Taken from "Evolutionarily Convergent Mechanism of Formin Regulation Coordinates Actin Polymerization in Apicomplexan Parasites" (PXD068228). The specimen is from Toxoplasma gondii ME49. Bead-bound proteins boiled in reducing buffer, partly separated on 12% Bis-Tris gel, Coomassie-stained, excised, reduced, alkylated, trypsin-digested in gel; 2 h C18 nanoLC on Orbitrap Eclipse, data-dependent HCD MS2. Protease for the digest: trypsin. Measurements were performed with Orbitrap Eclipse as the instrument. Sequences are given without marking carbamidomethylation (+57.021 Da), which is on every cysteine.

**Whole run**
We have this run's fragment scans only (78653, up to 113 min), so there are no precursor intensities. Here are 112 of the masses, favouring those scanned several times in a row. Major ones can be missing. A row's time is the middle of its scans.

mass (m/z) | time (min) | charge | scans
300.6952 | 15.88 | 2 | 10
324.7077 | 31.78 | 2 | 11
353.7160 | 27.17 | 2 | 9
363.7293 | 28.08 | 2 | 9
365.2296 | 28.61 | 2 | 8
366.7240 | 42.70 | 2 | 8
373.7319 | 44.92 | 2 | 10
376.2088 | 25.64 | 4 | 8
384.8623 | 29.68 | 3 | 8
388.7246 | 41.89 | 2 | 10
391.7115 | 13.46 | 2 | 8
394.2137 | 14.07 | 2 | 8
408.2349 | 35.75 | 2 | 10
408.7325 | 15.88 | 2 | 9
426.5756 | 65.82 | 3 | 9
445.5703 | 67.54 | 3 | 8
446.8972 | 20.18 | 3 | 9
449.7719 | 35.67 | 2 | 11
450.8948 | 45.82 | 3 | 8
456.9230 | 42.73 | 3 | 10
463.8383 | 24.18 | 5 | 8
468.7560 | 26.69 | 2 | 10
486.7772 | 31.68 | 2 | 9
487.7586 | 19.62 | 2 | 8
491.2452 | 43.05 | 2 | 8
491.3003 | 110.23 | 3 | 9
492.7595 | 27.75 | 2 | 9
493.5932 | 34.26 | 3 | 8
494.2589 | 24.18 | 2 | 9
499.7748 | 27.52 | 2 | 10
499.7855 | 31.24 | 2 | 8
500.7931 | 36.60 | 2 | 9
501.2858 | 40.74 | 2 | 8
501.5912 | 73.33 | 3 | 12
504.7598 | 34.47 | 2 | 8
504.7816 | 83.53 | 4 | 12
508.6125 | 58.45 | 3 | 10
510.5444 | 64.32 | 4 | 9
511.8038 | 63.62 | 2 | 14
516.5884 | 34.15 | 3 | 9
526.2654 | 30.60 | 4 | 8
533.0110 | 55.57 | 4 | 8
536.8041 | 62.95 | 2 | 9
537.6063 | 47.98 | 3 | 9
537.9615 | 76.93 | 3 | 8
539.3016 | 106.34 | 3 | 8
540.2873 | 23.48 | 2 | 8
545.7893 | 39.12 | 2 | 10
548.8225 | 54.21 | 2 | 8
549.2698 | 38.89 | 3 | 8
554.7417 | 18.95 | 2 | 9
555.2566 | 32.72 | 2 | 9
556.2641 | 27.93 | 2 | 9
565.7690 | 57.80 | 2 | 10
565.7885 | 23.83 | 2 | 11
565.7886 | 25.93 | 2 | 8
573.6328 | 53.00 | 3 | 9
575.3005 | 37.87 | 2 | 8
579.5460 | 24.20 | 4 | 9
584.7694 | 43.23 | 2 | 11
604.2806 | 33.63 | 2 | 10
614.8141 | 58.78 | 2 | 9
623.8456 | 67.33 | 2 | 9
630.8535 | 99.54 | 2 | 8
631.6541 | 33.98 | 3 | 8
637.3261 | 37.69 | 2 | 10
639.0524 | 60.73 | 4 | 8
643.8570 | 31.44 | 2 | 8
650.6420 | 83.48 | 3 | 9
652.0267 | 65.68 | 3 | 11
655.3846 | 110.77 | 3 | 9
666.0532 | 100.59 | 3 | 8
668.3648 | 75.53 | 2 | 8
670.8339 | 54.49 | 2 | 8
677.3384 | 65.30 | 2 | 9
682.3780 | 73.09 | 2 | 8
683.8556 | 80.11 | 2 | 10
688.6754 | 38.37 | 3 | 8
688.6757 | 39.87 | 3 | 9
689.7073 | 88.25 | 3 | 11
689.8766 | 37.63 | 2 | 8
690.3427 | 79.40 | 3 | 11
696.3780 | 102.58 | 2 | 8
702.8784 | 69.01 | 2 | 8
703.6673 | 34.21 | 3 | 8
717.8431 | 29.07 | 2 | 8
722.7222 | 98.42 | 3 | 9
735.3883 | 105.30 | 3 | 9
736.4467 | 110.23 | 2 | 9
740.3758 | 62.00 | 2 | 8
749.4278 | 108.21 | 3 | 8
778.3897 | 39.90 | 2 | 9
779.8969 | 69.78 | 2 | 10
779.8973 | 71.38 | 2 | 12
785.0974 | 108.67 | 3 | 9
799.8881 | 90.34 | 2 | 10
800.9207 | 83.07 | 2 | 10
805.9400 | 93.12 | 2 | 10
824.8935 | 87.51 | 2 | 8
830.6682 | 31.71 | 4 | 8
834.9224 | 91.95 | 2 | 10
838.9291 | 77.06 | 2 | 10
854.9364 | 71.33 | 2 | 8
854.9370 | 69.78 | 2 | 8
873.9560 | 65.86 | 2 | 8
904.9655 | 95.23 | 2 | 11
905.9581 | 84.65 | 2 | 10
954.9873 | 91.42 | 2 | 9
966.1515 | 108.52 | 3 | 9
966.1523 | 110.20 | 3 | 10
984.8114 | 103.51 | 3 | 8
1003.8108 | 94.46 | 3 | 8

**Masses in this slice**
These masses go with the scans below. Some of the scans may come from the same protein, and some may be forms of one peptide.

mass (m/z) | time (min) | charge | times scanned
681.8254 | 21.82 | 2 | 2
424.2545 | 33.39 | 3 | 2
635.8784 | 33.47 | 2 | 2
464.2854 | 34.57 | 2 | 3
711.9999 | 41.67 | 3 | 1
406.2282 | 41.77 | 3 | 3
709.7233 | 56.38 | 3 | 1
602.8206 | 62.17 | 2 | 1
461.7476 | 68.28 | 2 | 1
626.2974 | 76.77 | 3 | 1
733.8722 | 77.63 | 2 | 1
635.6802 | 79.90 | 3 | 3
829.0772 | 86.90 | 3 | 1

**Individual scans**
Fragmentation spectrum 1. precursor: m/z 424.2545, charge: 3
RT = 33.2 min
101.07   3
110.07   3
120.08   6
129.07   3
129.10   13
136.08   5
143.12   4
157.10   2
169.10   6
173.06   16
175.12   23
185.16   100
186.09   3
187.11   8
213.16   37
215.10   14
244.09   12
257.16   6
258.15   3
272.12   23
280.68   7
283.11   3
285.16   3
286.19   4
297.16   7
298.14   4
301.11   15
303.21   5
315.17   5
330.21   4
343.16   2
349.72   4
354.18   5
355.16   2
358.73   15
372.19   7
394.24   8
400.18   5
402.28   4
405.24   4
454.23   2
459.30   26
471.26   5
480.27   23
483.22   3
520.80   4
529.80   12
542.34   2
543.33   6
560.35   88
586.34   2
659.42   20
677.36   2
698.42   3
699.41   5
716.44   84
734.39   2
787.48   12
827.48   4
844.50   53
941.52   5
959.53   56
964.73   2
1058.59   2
Top candidate: VLSAAAPTKREK
Conf.: 75%
Assigned peaks:
101.07   3 [none]
110.07   3 [none]
120.08   6 [none]
129.07   3 [none]
129.10   13 [y1-H2O]
136.08   5 [none]
143.12   4 [none]
157.10   2 [none]
169.10   6 [none]
173.06   16 [none]
175.12   23 [none]
185.16   100 [a2]
186.09   3 [none]
187.11   8 [none]
213.16   37 [b2]
215.10   14 [none]
244.09   12 [none]
257.16   6 [none]
258.15   3 [y2-H2O]
272.12   23 [none]
280.68   7 [y4^2]
283.11   3 [none]
285.16   3 [none]
286.19   4 [none]
297.16   7 [none]
298.14   4 [none]
301.11   15 [none]
303.21   5 [none]
315.17   5 [none]
330.21   4 [none]
343.16   2 [none]
349.72   4 [none]
354.18   5 [none]
355.16   2 [none]
358.73   15 [none]
372.19   7 [none]
394.24   8 [none]
400.18   5 [none]
402.28   4 [none]
405.24   4 [none]
454.23   2 [none]
459.30   26 [none]
471.26   5 [none]
480.27   23 [none]
483.22   3 [none]
520.80   4 [y10-H2O^2]
529.80   12 [y10^2]
542.34   2 [y4-H2O]
543.33   6 [y4-NH3]
560.35   88 [y4]
586.34   2 [y11^2]
659.42   20 [none]
677.36   2 [none]
698.42   3 [none]
699.41   5 [none]
716.44   84 [none]
734.39   2 [none]
787.48   12 [none]
827.48   4 [none]
844.50   53 [none]
941.52   5 [none]
959.53   56 [none]
964.73   2 [none]
1058.59   2 [y10]

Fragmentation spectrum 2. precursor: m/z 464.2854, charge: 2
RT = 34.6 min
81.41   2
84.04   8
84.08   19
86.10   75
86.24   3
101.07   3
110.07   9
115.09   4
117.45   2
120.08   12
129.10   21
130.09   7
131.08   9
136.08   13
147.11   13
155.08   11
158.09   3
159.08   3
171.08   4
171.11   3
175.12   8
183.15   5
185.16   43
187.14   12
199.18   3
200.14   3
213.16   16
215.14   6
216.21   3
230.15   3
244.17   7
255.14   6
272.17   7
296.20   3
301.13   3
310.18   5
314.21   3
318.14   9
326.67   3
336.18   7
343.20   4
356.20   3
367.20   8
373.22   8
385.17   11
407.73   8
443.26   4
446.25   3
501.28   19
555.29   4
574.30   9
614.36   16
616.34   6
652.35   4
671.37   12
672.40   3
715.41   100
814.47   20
Top candidate: IVTLQTPR
Conf.: 99%
Assigned peaks:
81.41   2 [none]
84.04   8 [imm Q-NH3]
84.08   19 [none]
86.10   75 [imm L/I]
86.24   3 [none]
101.07   3 [imm Q]
110.07   9 [none]
115.09   4 [none]
117.45   2 [none]
120.08   12 [none]
129.10   21 [none]
130.09   7 [none]
131.08   9 [none]
136.08   13 [none]
147.11   13 [none]
155.08   11 [none]
158.09   3 [y1-NH3]
159.08   3 [none]
171.08   4 [none]
171.11   3 [none]
175.12   8 [y1]
183.15   5 [none]
185.16   43 [a2]
187.14   12 [TL-CO internal]
199.18   3 [none]
200.14   3 [none]
213.16   16 [b2]
215.14   6 [TL internal]
216.21   3 [none]
230.15   3 [none]
244.17   7 [none]
255.14   6 [y2-NH3]
272.17   7 [y2]
296.20   3 [b3-H2O]
301.13   3 [none]
310.18   5 [none]
314.21   3 [b3]
318.14   9 [none]
326.67   3 [none]
336.18   7 [none]
343.20   4 [TLQ internal]
356.20   3 [y3-NH3]
367.20   8 [none]
373.22   8 [y3]
385.17   11 [none]
407.73   8 [none]
443.26   4 [none]
446.25   3 [none]
501.28   19 [y4]
555.29   4 [none]
574.30   9 [none]
614.36   16 [y5]
616.34   6 [none]
652.35   4 [none]
671.37   12 [none]
672.40   3 [none]
715.41   100 [y6]
814.47   20 [y7]

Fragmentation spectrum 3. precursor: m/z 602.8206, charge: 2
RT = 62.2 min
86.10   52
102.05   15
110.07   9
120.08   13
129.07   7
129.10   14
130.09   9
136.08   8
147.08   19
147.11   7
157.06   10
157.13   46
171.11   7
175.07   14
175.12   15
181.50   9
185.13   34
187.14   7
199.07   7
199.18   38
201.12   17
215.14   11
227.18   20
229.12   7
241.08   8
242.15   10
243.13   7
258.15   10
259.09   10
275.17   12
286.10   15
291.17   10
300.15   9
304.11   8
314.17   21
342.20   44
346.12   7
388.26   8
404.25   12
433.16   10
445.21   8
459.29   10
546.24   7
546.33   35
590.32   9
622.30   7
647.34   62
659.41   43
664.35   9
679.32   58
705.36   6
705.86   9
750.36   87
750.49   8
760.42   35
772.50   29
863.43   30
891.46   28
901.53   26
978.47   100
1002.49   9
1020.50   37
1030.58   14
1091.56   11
Top candidate: LLDIAGCSISR
Conf.: 99%
Assigned peaks:
86.10   52 [imm L/I]
102.05   15 [none]
110.07   9 [none]
120.08   13 [none]
129.07   7 [none]
129.10   14 [none]
130.09   9 [none]
136.08   8 [none]
147.08   19 [none]
147.11   7 [none]
157.06   10 [none]
157.13   46 [none]
171.11   7 [none]
175.07   14 [none]
175.12   15 [y1]
181.50   9 [none]
185.13   34 [none]
187.14   7 [none]
199.07   7 [none]
199.18   38 [a2]
201.12   17 [none]
215.14   11 [none]
227.18   20 [b2]
229.12   7 [none]
241.08   8 [none]
242.15   10 [IAG internal]
243.13   7 [none]
258.15   10 [none]
259.09   10 [none]
275.17   12 [none]
286.10   15 [none]
291.17   10 [none]
300.15   9 [DIA internal]
304.11   8 [none]
314.17   21 [none]
342.20   44 [b3]
346.12   7 [none]
388.26   8 [none]
404.25   12 [none]
433.16   10 [none]
445.21   8 [none]
459.29   10 [none]
546.24   7 [none]
546.33   35 [none]
590.32   9 [none]
622.30   7 [y5]
647.34   62 [none]
659.41   43 [none]
664.35   9 [none]
679.32   58 [y6]
705.36   6 [none]
705.86   9 [none]
750.36   87 [y7]
750.49   8 [none]
760.42   35 [none]
772.50   29 [none]
863.43   30 [y8]
891.46   28 [none]
901.53   26 [none]
978.47   100 [y9]
1002.49   9 [none]
1020.50   37 [none]
1030.58   14 [none]
1091.56   11 [y10]

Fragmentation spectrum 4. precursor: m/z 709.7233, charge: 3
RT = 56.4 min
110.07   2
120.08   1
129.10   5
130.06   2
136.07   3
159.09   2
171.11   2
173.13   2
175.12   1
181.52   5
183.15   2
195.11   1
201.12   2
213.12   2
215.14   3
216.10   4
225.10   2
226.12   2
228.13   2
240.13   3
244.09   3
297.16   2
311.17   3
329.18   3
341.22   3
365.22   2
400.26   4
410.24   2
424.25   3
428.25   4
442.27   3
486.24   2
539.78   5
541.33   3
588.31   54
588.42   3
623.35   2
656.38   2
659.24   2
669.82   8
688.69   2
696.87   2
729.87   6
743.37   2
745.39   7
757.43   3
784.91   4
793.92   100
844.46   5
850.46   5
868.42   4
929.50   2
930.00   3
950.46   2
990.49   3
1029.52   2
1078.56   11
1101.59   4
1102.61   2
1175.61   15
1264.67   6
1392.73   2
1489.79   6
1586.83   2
Top candidate: LGVSALPPQYGTVSTGGARPAK
Conf.: 99%
Assigned peaks:
110.07   2 [none]
120.08   1 [none]
129.10   5 [y1-H2O]
130.06   2 [none]
136.07   3 [imm Y]
159.09   2 [none]
171.11   2 [b2]
173.13   2 [none]
175.12   1 [none]
181.52   5 [none]
183.15   2 [none]
195.11   1 [PP internal]
201.12   2 [y2-NH3]
213.12   2 [none]
215.14   3 [none]
216.10   4 [TGG internal]
225.10   2 [none]
226.12   2 [PQ internal]
228.13   2 [none]
240.13   3 [none]
244.09   3 [none]
297.16   2 [none]
311.17   3 [none]
329.18   3 [none]
341.22   3 [none]
365.22   2 [none]
400.26   4 [a5]
410.24   2 [b5-H2O]
424.25   3 [none]
428.25   4 [b5]
442.27   3 [none]
486.24   2 [PPQY internal]
539.78   5 [none]
541.33   3 [b6]
588.31   54 [none]
588.42   3 [none]
623.35   2 [none]
656.38   2 [y7]
659.24   2 [none]
669.82   8 [none]
688.69   2 [none]
696.87   2 [y14^2]
729.87   6 [none]
743.37   2 [none]
745.39   7 [y15^2]
757.43   3 [y8]
784.91   4 [y16-H2O^2]
793.92   100 [y16^2]
844.46   5 [y9]
850.46   5 [y17^2]
868.42   4 [none]
929.50   2 [y19^2]
930.00   3 [y19^2 13C]
950.46   2 [none]
990.49   3 [none]
1029.52   2 [none]
1078.56   11 [none]
1101.59   4 [y12]
1102.61   2 [none]
1175.61   15 [none]
1264.67   6 [y13]
1392.73   2 [y14]
1489.79   6 [y15]
1586.83   2 [y16]

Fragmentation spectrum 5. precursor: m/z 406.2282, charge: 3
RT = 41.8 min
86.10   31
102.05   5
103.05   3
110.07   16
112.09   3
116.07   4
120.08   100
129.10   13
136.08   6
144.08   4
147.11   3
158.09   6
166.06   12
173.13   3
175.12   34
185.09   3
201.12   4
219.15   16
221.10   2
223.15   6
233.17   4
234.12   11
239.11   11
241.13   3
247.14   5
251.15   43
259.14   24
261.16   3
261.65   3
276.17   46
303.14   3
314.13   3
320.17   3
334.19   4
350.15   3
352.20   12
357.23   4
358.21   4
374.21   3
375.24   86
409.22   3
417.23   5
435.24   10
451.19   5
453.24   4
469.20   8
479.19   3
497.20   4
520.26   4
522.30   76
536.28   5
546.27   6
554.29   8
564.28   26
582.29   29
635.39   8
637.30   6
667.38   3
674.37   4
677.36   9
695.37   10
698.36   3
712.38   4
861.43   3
Top candidate: IHTTELFVTR
Conf.: 99%
Assigned peaks:
86.10   31 [imm L/I]
102.05   5 [imm E]
103.05   3 [none]
110.07   16 [imm H]
112.09   3 [imm R-NH3]
116.07   4 [none]
120.08   100 [imm F]
129.10   13 [none]
136.08   6 [none]
144.08   4 [none]
147.11   3 [none]
158.09   6 [y1-NH3]
166.06   12 [none]
173.13   3 [VT-CO internal]
175.12   34 [y1]
185.09   3 [none]
201.12   4 [VT internal]
219.15   16 [FV-CO internal]
221.10   2 [HT-H2O internal]
223.15   6 [a2]
233.17   4 [LF-CO internal]
234.12   11 [none]
239.11   11 [HT internal]
241.13   3 [none]
247.14   5 [FV internal]
251.15   43 [b2]
259.14   24 [y2-NH3]
261.16   3 [LF internal]
261.65   3 [y4^2]
276.17   46 [y2]
303.14   3 [none]
314.13   3 [none]
320.17   3 [none]
334.19   4 [b3-H2O]
350.15   3 [none]
352.20   12 [b3]
357.23   4 [y3-H2O]
358.21   4 [y3-NH3]
374.21   3 [none]
375.24   86 [y3]
409.22   3 [none]
417.23   5 [none]
435.24   10 [b4-H2O]
451.19   5 [none]
453.24   4 [b4]
469.20   8 [HTTE internal]
479.19   3 [none]
497.20   4 [none]
520.26   4 [none]
522.30   76 [y4]
536.28   5 [none]
546.27   6 [none]
554.29   8 [a5]
564.28   26 [b5-H2O]
582.29   29 [b5]
635.39   8 [y5]
637.30   6 [none]
667.38   3 [a6]
674.37   4 [none]
677.36   9 [b6-H2O]
695.37   10 [b6]
698.36   3 [none]
712.38   4 [none]
861.43   3 [none]

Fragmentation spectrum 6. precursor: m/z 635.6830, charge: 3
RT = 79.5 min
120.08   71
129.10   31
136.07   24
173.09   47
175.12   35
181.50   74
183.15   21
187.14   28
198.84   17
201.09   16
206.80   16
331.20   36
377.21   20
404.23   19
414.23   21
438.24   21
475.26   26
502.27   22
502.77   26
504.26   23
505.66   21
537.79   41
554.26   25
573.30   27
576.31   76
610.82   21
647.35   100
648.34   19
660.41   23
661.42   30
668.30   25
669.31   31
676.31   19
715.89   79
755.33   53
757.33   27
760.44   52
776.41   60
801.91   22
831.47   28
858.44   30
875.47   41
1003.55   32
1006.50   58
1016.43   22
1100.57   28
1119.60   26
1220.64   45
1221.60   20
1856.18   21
Top candidate: SAPAHAVAAVQAALATAAASR
Conf.: 99%
Assigned peaks:
120.08   71 [none]
129.10   31 [none]
136.07   24 [none]
173.09   47 [none]
175.12   35 [y1]
181.50   74 [none]
183.15   21 [none]
187.14   28 [none]
198.84   17 [none]
201.09   16 [none]
206.80   16 [none]
331.20   36 [none]
377.21   20 [none]
404.23   19 [y4]
414.23   21 [none]
438.24   21 [b10^2]
475.26   26 [y5]
502.27   22 [b11^2]
502.77   26 [b11^2 13C]
504.26   23 [none]
505.66   21 [none]
537.79   41 [b12^2]
554.26   25 [none]
573.30   27 [b13^2]
576.31   76 [y6]
610.82   21 [none]
647.35   100 [y7]
648.34   19 [none]
660.41   23 [none]
661.42   30 [none]
668.30   25 [none]
669.31   31 [none]
676.31   19 [none]
715.89   79 [b16^2]
755.33   53 [none]
757.33   27 [none]
760.44   52 [y8]
776.41   60 [b9]
801.91   22 [none]
831.47   28 [y9]
858.44   30 [none]
875.47   41 [b10]
1003.55   32 [b11]
1006.50   58 [none]
1016.43   22 [none]
1100.57   28 [none]
1119.60   26 [none]
1220.64   45 [none]
1221.60   20 [none]
1856.18   21 [none]

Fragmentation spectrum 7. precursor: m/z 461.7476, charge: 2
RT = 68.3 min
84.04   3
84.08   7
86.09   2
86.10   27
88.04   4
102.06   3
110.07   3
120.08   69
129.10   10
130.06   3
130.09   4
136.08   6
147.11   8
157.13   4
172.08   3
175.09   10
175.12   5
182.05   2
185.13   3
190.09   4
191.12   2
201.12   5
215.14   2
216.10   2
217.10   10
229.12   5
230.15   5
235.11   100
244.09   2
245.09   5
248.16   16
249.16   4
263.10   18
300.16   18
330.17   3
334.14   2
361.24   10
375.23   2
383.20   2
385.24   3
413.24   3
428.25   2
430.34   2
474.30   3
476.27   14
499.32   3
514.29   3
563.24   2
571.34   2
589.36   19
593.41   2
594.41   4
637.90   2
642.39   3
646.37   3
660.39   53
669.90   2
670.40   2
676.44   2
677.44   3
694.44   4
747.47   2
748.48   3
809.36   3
Top candidate: DFAIDLTK
Conf.: 99%
Assigned peaks:
84.04   3 [none]
84.08   7 [imm K-NH3]
86.09   2 [none]
86.10   27 [imm L/I]
88.04   4 [a1]
102.06   3 [none]
110.07   3 [none]
120.08   69 [imm F]
129.10   10 [y1-H2O]
130.06   3 [none]
130.09   4 [y1-NH3]
136.08   6 [none]
147.11   8 [y1]
157.13   4 [AI-CO internal]
172.08   3 [none]
175.09   10 [none]
175.12   5 [none]
182.05   2 [none]
185.13   3 [AI internal]
190.09   4 [none]
191.12   2 [none]
201.12   5 [ID-CO internal]
215.14   2 [LT internal]
216.10   2 [none]
217.10   10 [none]
229.12   5 [ID internal]
230.15   5 [y2-H2O]
235.11   100 [a2]
244.09   2 [none]
245.09   5 [b2-H2O]
248.16   16 [y2]
249.16   4 [none]
263.10   18 [b2]
300.16   18 [AID internal]
330.17   3 [DLT internal]
334.14   2 [b3]
361.24   10 [y3]
375.23   2 [none]
383.20   2 [none]
385.24   3 [none]
413.24   3 [AIDL internal]
428.25   2 [none]
430.34   2 [none]
474.30   3 [none]
476.27   14 [y4]
499.32   3 [none]
514.29   3 [none]
563.24   2 [none]
571.34   2 [y5-H2O]
589.36   19 [y5]
593.41   2 [none]
594.41   4 [none]
637.90   2 [none]
642.39   3 [y6-H2O]
646.37   3 [none]
660.39   53 [y6]
669.90   2 [none]
670.40   2 [none]
676.44   2 [none]
677.44   3 [none]
694.44   4 [none]
747.47   2 [none]
748.48   3 [none]
809.36   3 [none]

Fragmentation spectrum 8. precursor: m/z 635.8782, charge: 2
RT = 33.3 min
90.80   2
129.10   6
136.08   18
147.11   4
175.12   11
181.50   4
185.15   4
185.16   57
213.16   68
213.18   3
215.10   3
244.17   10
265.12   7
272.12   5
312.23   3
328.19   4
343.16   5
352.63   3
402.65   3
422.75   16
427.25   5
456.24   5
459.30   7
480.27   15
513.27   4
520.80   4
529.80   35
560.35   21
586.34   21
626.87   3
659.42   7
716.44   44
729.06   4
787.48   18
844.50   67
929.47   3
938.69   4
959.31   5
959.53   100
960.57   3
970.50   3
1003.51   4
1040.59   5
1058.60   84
Top candidate: VLSAAAPTKREK
Conf.: 90%
Assigned peaks:
90.80   2 [none]
129.10   6 [y1-H2O]
136.08   18 [none]
147.11   4 [y1]
175.12   11 [none]
181.50   4 [none]
185.15   4 [none]
185.16   57 [a2]
213.16   68 [b2]
213.18   3 [none]
215.10   3 [none]
244.17   10 [none]
265.12   7 [none]
272.12   5 [none]
312.23   3 [none]
328.19   4 [none]
343.16   5 [none]
352.63   3 [none]
402.65   3 [none]
422.75   16 [none]
427.25   5 [none]
456.24   5 [none]
459.30   7 [none]
480.27   15 [none]
513.27   4 [none]
520.80   4 [y10-H2O^2]
529.80   35 [y10^2]
560.35   21 [y4]
586.34   21 [y11^2]
626.87   3 [p-H2O^2]
659.42   7 [none]
716.44   44 [none]
729.06   4 [none]
787.48   18 [none]
844.50   67 [none]
929.47   3 [none]
938.69   4 [none]
959.31   5 [none]
959.53   100 [none]
960.57   3 [none]
970.50   3 [none]
1003.51   4 [none]
1040.59   5 [y10-H2O]
1058.60   84 [y10]

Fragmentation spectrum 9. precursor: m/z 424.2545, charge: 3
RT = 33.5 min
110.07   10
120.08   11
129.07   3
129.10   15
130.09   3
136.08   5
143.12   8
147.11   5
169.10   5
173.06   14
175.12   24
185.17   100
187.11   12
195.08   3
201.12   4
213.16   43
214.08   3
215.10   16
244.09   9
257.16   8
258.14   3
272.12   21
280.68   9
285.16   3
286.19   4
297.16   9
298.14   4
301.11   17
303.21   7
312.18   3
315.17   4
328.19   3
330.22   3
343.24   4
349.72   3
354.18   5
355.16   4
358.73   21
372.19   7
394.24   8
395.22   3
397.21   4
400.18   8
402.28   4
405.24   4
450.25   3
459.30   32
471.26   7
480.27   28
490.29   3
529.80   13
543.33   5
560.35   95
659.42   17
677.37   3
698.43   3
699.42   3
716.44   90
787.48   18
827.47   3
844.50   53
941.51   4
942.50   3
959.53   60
The same neutral mass as scan 8, in a different charge state and at about the same time. Recurring here: that scan's b2, y1, y4 and y10^2.
Top candidate: VLSAAAPTKREK
Conf.: 65%
Assigned peaks:
110.07   10 [none]
120.08   11 [none]
129.07   3 [none]
129.10   15 [y1-H2O]
130.09   3 [y1-NH3]
136.08   5 [none]
143.12   8 [none]
147.11   5 [y1]
169.10   5 [none]
173.06   14 [none]
175.12   24 [none]
185.17   100 [a2]
187.11   12 [none]
195.08   3 [none]
201.12   4 [none]
213.16   43 [b2]
214.08   3 [none]
215.10   16 [none]
244.09   9 [none]
257.16   8 [none]
258.14   3 [y2-H2O]
272.12   21 [none]
280.68   9 [y4^2]
285.16   3 [none]
286.19   4 [none]
297.16   9 [none]
298.14   4 [none]
301.11   17 [none]
303.21   7 [none]
312.18   3 [none]
315.17   4 [none]
328.19   3 [none]
330.22   3 [none]
343.24   4 [none]
349.72   3 [none]
354.18   5 [none]
355.16   4 [none]
358.73   21 [none]
372.19   7 [none]
394.24   8 [none]
395.22   3 [none]
397.21   4 [none]
400.18   8 [none]
402.28   4 [none]
405.24   4 [none]
450.25   3 [none]
459.30   32 [none]
471.26   7 [none]
480.27   28 [none]
490.29   3 [none]
529.80   13 [y10^2]
543.33   5 [y4-NH3]
560.35   95 [y4]
659.42   17 [none]
677.37   3 [none]
698.43   3 [none]
699.42   3 [none]
716.44   90 [none]
787.48   18 [none]
827.47   3 [none]
844.50   53 [none]
941.51   4 [none]
942.50   3 [none]
959.53   60 [none]

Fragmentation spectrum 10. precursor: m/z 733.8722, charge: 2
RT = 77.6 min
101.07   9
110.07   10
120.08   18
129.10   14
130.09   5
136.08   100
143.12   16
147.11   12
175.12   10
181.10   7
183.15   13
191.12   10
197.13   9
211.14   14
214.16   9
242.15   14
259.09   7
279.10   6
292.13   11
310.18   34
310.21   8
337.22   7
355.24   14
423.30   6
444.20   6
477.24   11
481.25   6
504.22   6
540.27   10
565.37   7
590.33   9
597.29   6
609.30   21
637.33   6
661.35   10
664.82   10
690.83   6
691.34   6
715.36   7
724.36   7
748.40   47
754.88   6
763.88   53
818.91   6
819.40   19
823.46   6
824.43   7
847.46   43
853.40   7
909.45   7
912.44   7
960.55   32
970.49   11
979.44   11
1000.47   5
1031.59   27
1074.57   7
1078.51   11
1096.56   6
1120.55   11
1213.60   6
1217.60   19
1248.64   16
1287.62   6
Top candidate: AFGCALVSALGSSAR
Conf.: 99%
Assigned peaks:
101.07   9 [none]
110.07   10 [none]
120.08   18 [imm F]
129.10   14 [none]
130.09   5 [none]
136.08   100 [none]
143.12   16 [none]
147.11   12 [none]
175.12   10 [y1]
181.10   7 [none]
183.15   13 [none]
191.12   10 [a2]
197.13   9 [none]
211.14   14 [none]
214.16   9 [none]
242.15   14 [ALG internal]
259.09   7 [none]
279.10   6 [none]
292.13   11 [none]
310.18   34 [none]
310.21   8 [none]
337.22   7 [none]
355.24   14 [none]
423.30   6 [none]
444.20   6 [none]
477.24   11 [y5]
481.25   6 [none]
504.22   6 [none]
540.27   10 [none]
565.37   7 [none]
590.33   9 [y6]
597.29   6 [none]
609.30   21 [none]
637.33   6 [none]
661.35   10 [none]
664.82   10 [none]
690.83   6 [none]
691.34   6 [none]
715.36   7 [none]
724.36   7 [none]
748.40   47 [y8]
754.88   6 [none]
763.88   53 [none]
818.91   6 [none]
819.40   19 [none]
823.46   6 [none]
824.43   7 [none]
847.46   43 [y9]
853.40   7 [none]
909.45   7 [none]
912.44   7 [none]
960.55   32 [y10]
970.49   11 [none]
979.44   11 [none]
1000.47   5 [none]
1031.59   27 [y11]
1074.57   7 [none]
1078.51   11 [none]
1096.56   6 [none]
1120.55   11 [none]
1213.60   6 [none]
1217.60   19 [none]
1248.64   16 [y13]
1287.62   6 [none]

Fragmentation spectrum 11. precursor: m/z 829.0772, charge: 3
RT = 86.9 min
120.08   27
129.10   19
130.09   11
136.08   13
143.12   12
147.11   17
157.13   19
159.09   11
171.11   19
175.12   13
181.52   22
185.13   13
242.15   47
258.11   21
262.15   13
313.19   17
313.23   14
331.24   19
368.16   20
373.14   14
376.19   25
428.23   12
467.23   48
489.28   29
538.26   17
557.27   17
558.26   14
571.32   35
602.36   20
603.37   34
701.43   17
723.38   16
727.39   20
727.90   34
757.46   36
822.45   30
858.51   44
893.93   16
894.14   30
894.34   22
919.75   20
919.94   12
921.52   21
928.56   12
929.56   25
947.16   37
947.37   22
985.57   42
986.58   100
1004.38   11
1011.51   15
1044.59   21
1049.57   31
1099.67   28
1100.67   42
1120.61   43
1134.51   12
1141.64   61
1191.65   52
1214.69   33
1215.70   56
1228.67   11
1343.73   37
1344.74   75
Top candidate: VAAVWEACTGPDSPWTGQQIIAK
Conf.: 90%
Assigned peaks:
120.08   27 [none]
129.10   19 [y1-H2O]
130.09   11 [y1-NH3]
136.08   13 [none]
143.12   12 [a2]
147.11   17 [y1]
157.13   19 [none]
159.09   11 [imm W]
171.11   19 [b2]
175.12   13 [none]
181.52   22 [none]
185.13   13 [none]
242.15   47 [b3]
258.11   21 [none]
262.15   13 [none]
313.19   17 [none]
313.23   14 [y3-H2O]
331.24   19 [y3]
368.16   20 [none]
373.14   14 [none]
376.19   25 [none]
428.23   12 [none]
467.23   48 [none]
489.28   29 [none]
538.26   17 [none]
557.27   17 [none]
558.26   14 [none]
571.32   35 [y10^2]
602.36   20 [none]
603.37   34 [none]
701.43   17 [none]
723.38   16 [none]
727.39   20 [none]
727.90   34 [none]
757.46   36 [y7]
822.45   30 [none]
858.51   44 [y8]
893.93   16 [none]
894.14   30 [none]
894.34   22 [none]
919.75   20 [none]
919.94   12 [none]
921.52   21 [none]
928.56   12 [none]
929.56   25 [none]
947.16   37 [none]
947.37   22 [none]
985.57   42 [none]
986.58   100 [none]
1004.38   11 [none]
1011.51   15 [none]
1044.59   21 [y9]
1049.57   31 [none]
1099.67   28 [none]
1100.67   42 [none]
1120.61   43 [none]
1134.51   12 [none]
1141.64   61 [y10]
1191.65   52 [none]
1214.69   33 [none]
1215.70   56 [none]
1228.67   11 [y11]
1343.73   37 [none]
1344.74   75 [none]
Likely interfering peptide: ALQEDLGVQVLLNSR (2+, m/z 827.96): y1 = 175.12 | b2 = 185.13 | y2 = 262.15 | b3 = 313.19 | y3 = 376.19 | y4 = 489.28 | y5 = 602.36 | y6 = 701.43 | y8 = 928.56 | y9 = 985.57

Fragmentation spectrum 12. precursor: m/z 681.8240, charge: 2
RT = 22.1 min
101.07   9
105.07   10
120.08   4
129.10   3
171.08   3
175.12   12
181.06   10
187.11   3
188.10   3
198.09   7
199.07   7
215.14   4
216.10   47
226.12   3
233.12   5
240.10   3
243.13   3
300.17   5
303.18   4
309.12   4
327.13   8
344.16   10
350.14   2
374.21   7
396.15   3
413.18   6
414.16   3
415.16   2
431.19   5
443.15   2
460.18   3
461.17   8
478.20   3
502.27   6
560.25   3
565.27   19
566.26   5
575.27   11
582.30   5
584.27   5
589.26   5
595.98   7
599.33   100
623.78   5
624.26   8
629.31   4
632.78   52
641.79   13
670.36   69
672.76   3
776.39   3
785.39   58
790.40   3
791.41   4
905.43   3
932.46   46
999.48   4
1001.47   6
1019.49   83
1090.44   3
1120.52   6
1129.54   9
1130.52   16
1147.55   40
Top candidate: SQQSFDAPGAAQR
Conf.: 99%
Assigned peaks:
101.07   9 [imm Q]
105.07   10 [none]
120.08   4 [imm F]
129.10   3 [none]
171.08   3 [none]
175.12   12 [y1]
181.06   10 [none]
187.11   3 [none]
188.10   3 [a2]
198.09   7 [b2-H2O]
199.07   7 [b2-NH3]
215.14   4 [none]
216.10   47 [b2]
226.12   3 [APG internal]
233.12   5 [none]
240.10   3 [none]
243.13   3 [none]
300.17   5 [y6^2]
303.18   4 [y2]
309.12   4 [none]
327.13   8 [b3-NH3]
344.16   10 [b3]
350.14   2 [none]
374.21   7 [y3]
396.15   3 [none]
413.18   6 [b4-H2O]
414.16   3 [b4-NH3]
415.16   2 [none]
431.19   5 [b4]
443.15   2 [none]
460.18   3 [none]
461.17   8 [none]
478.20   3 [QSFD internal]
502.27   6 [y5]
560.25   3 [b5-H2O]
565.27   19 [y11-H2O^2]
566.26   5 [none]
575.27   11 [none]
582.30   5 [y6-NH3]
584.27   5 [none]
589.26   5 [none]
595.98   7 [none]
599.33   100 [y6]
623.78   5 [none]
624.26   8 [none]
629.31   4 [none]
632.78   52 [none]
641.79   13 [none]
670.36   69 [y7]
672.76   3 [none]
776.39   3 [none]
785.39   58 [y8]
790.40   3 [none]
791.41   4 [none]
905.43   3 [none]
932.46   46 [y9]
999.48   4 [none]
1001.47   6 [y10-H2O]
1019.49   83 [y10]
1090.44   3 [none]
1120.52   6 [none]
1129.54   9 [y11-H2O]
1130.52   16 [y11-NH3]
1147.55   40 [y11]

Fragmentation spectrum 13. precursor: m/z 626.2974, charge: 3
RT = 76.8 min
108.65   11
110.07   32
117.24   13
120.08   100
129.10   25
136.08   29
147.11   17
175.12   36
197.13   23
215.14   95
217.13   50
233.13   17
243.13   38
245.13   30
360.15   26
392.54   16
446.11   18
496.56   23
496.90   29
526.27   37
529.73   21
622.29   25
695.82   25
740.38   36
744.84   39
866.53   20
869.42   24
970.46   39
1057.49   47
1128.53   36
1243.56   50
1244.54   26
Top candidate: EIFPFDASTEDVHVDR
Conf.: 99%
Assigned peaks:
108.65   11 [none]
110.07   32 [imm H]
117.24   13 [none]
120.08   100 [imm F]
129.10   25 [none]
136.08   29 [none]
147.11   17 [none]
175.12   36 [y1]
197.13   23 [none]
215.14   95 [a2]
217.13   50 [FP-CO internal]
233.13   17 [none]
243.13   38 [b2]
245.13   30 [FP internal]
360.15   26 [PFD internal]
392.54   16 [none]
446.11   18 [none]
496.56   23 [none]
496.90   29 [none]
526.27   37 [y4]
529.73   21 [none]
622.29   25 [y11^2]
695.82   25 [y12^2]
740.38   36 [y6]
744.84   39 [b13^2]
866.53   20 [none]
869.42   24 [y7]
970.46   39 [y8]
1057.49   47 [y9]
1128.53   36 [y10]
1243.56   50 [y11]
1244.54   26 [none]

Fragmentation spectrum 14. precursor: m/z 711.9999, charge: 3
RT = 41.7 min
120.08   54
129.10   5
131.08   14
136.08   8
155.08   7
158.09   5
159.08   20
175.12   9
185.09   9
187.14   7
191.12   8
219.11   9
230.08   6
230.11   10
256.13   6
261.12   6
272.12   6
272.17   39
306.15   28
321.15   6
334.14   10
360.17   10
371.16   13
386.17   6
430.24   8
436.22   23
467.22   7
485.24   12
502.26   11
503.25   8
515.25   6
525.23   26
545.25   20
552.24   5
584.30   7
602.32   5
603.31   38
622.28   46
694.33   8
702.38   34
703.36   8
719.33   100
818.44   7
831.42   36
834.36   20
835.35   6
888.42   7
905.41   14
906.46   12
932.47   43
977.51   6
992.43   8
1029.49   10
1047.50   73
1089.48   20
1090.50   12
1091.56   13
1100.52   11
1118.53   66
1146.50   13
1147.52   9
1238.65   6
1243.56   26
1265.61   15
Top candidate: SAASSVVSTTPGPSADPADSSSR
Conf.: 99%
Assigned peaks:
120.08   54 [none]
129.10   5 [none]
131.08   14 [a2]
136.08   8 [none]
155.08   7 [none]
158.09   5 [y1-NH3]
159.08   20 [b2]
175.12   9 [y1]
185.09   9 [none]
187.14   7 [none]
191.12   8 [none]
219.11   9 [none]
230.08   6 [none]
230.11   10 [b3]
256.13   6 [TPG internal]
261.12   6 [none]
272.12   6 [none]
272.17   39 [none]
306.15   28 [none]
321.15   6 [none]
334.14   10 [none]
360.17   10 [y7^2]
371.16   13 [PSAD internal]
386.17   6 [b5-H2O]
430.24   8 [none]
436.22   23 [y4]
467.22   7 [none]
485.24   12 [b6-H2O]
502.26   11 [none]
503.25   8 [b6]
515.25   6 [none]
525.23   26 [PGPSAD internal]
545.25   20 [y11^2]
552.24   5 [none]
584.30   7 [b7-H2O]
602.32   5 [b7]
603.31   38 [none]
622.28   46 [y6]
694.33   8 [none]
702.38   34 [none]
703.36   8 [none]
719.33   100 [y7]
818.44   7 [none]
831.42   36 [none]
834.36   20 [y8]
835.35   6 [none]
888.42   7 [none]
905.41   14 [y9]
906.46   12 [none]
932.47   43 [none]
977.51   6 [none]
992.43   8 [y10]
1029.49   10 [none]
1047.50   73 [none]
1089.48   20 [y11]
1090.50   12 [none]
1091.56   13 [none]
1100.52   11 [none]
1118.53   66 [none]
1146.50   13 [y12]
1147.52   9 [none]
1238.65   6 [none]
1243.56   26 [y13]
1265.61   15 [none]
Likely interfering peptide: SAFADTEVTTEPR (2+, m/z 712.34): y2 = 272.17 | b3 = 306.15 | y4 = 502.26 | y5 = 603.31 | y6 = 702.38 | y7 = 831.42 | y8 = 932.47 | y9 = 1047.50 | y10 = 1118.53 | y11 = 1265.61

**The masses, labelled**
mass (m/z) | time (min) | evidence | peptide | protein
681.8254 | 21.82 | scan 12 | SQQSFDAPGAAQR | U1-type domain-containing protein (S8G468)
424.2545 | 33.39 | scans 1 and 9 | VLSAAAPTKREK (uncertain) | U1-type domain-containing protein (S8G468), if the peptide is right
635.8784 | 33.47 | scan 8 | VLSAAAPTKREK | U1-type domain-containing protein (S8G468)
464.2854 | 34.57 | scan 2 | IVTLQTPR | U1-type domain-containing protein (S8G468)
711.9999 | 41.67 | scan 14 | SAASSVVSTTPGPSADPADSSSR | Adapter-related protein (S8F423)
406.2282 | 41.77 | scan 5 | IHTTELFVTR | APT1
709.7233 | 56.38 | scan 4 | LGVSALPPQYGTVSTGGARPAK | APT1
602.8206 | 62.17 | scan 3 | LLDIAGCSISR | Adapter-related protein (S8F423)
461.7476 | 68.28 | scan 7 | DFAIDLTK | U1-type domain-containing protein (S8G468)
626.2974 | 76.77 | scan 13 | EIFPFDASTEDVHVDR | Adapter-related protein (S8F423)
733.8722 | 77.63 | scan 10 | AFGCALVSALGSSAR | APT1
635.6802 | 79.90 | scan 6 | SAPAHAVAAVQAALATAAASR | U1-type domain-containing protein (S8G468)
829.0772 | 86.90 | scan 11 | VAAVWEACTGPDSPWTGQQIIAK | APT1

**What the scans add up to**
- Scans 2, 6, 7, 8 and 12: 5 peptides of U1-type domain-containing protein (TGME49_275310, S8G468). These scans cover residues 25-45, 249-260, 336-343, 350-357 and 437-449 of its 551 residues. Scans 1 and 9 may belong here too.
- Scans 3, 13 and 14: 3 peptides of Adapter-related protein (TGME49_244290, S8F423). These scans cover residues 343-353, 667-682 and 797-819 of its 1116 residues.
- Scans 4, 5, 10 and 11: 4 peptides of Apicoplast triosephosphate translocator APT1 (APT1, S8F1G8). These scans cover residues 7-28, 105-114, 193-207 and 254-276 of its 352 residues.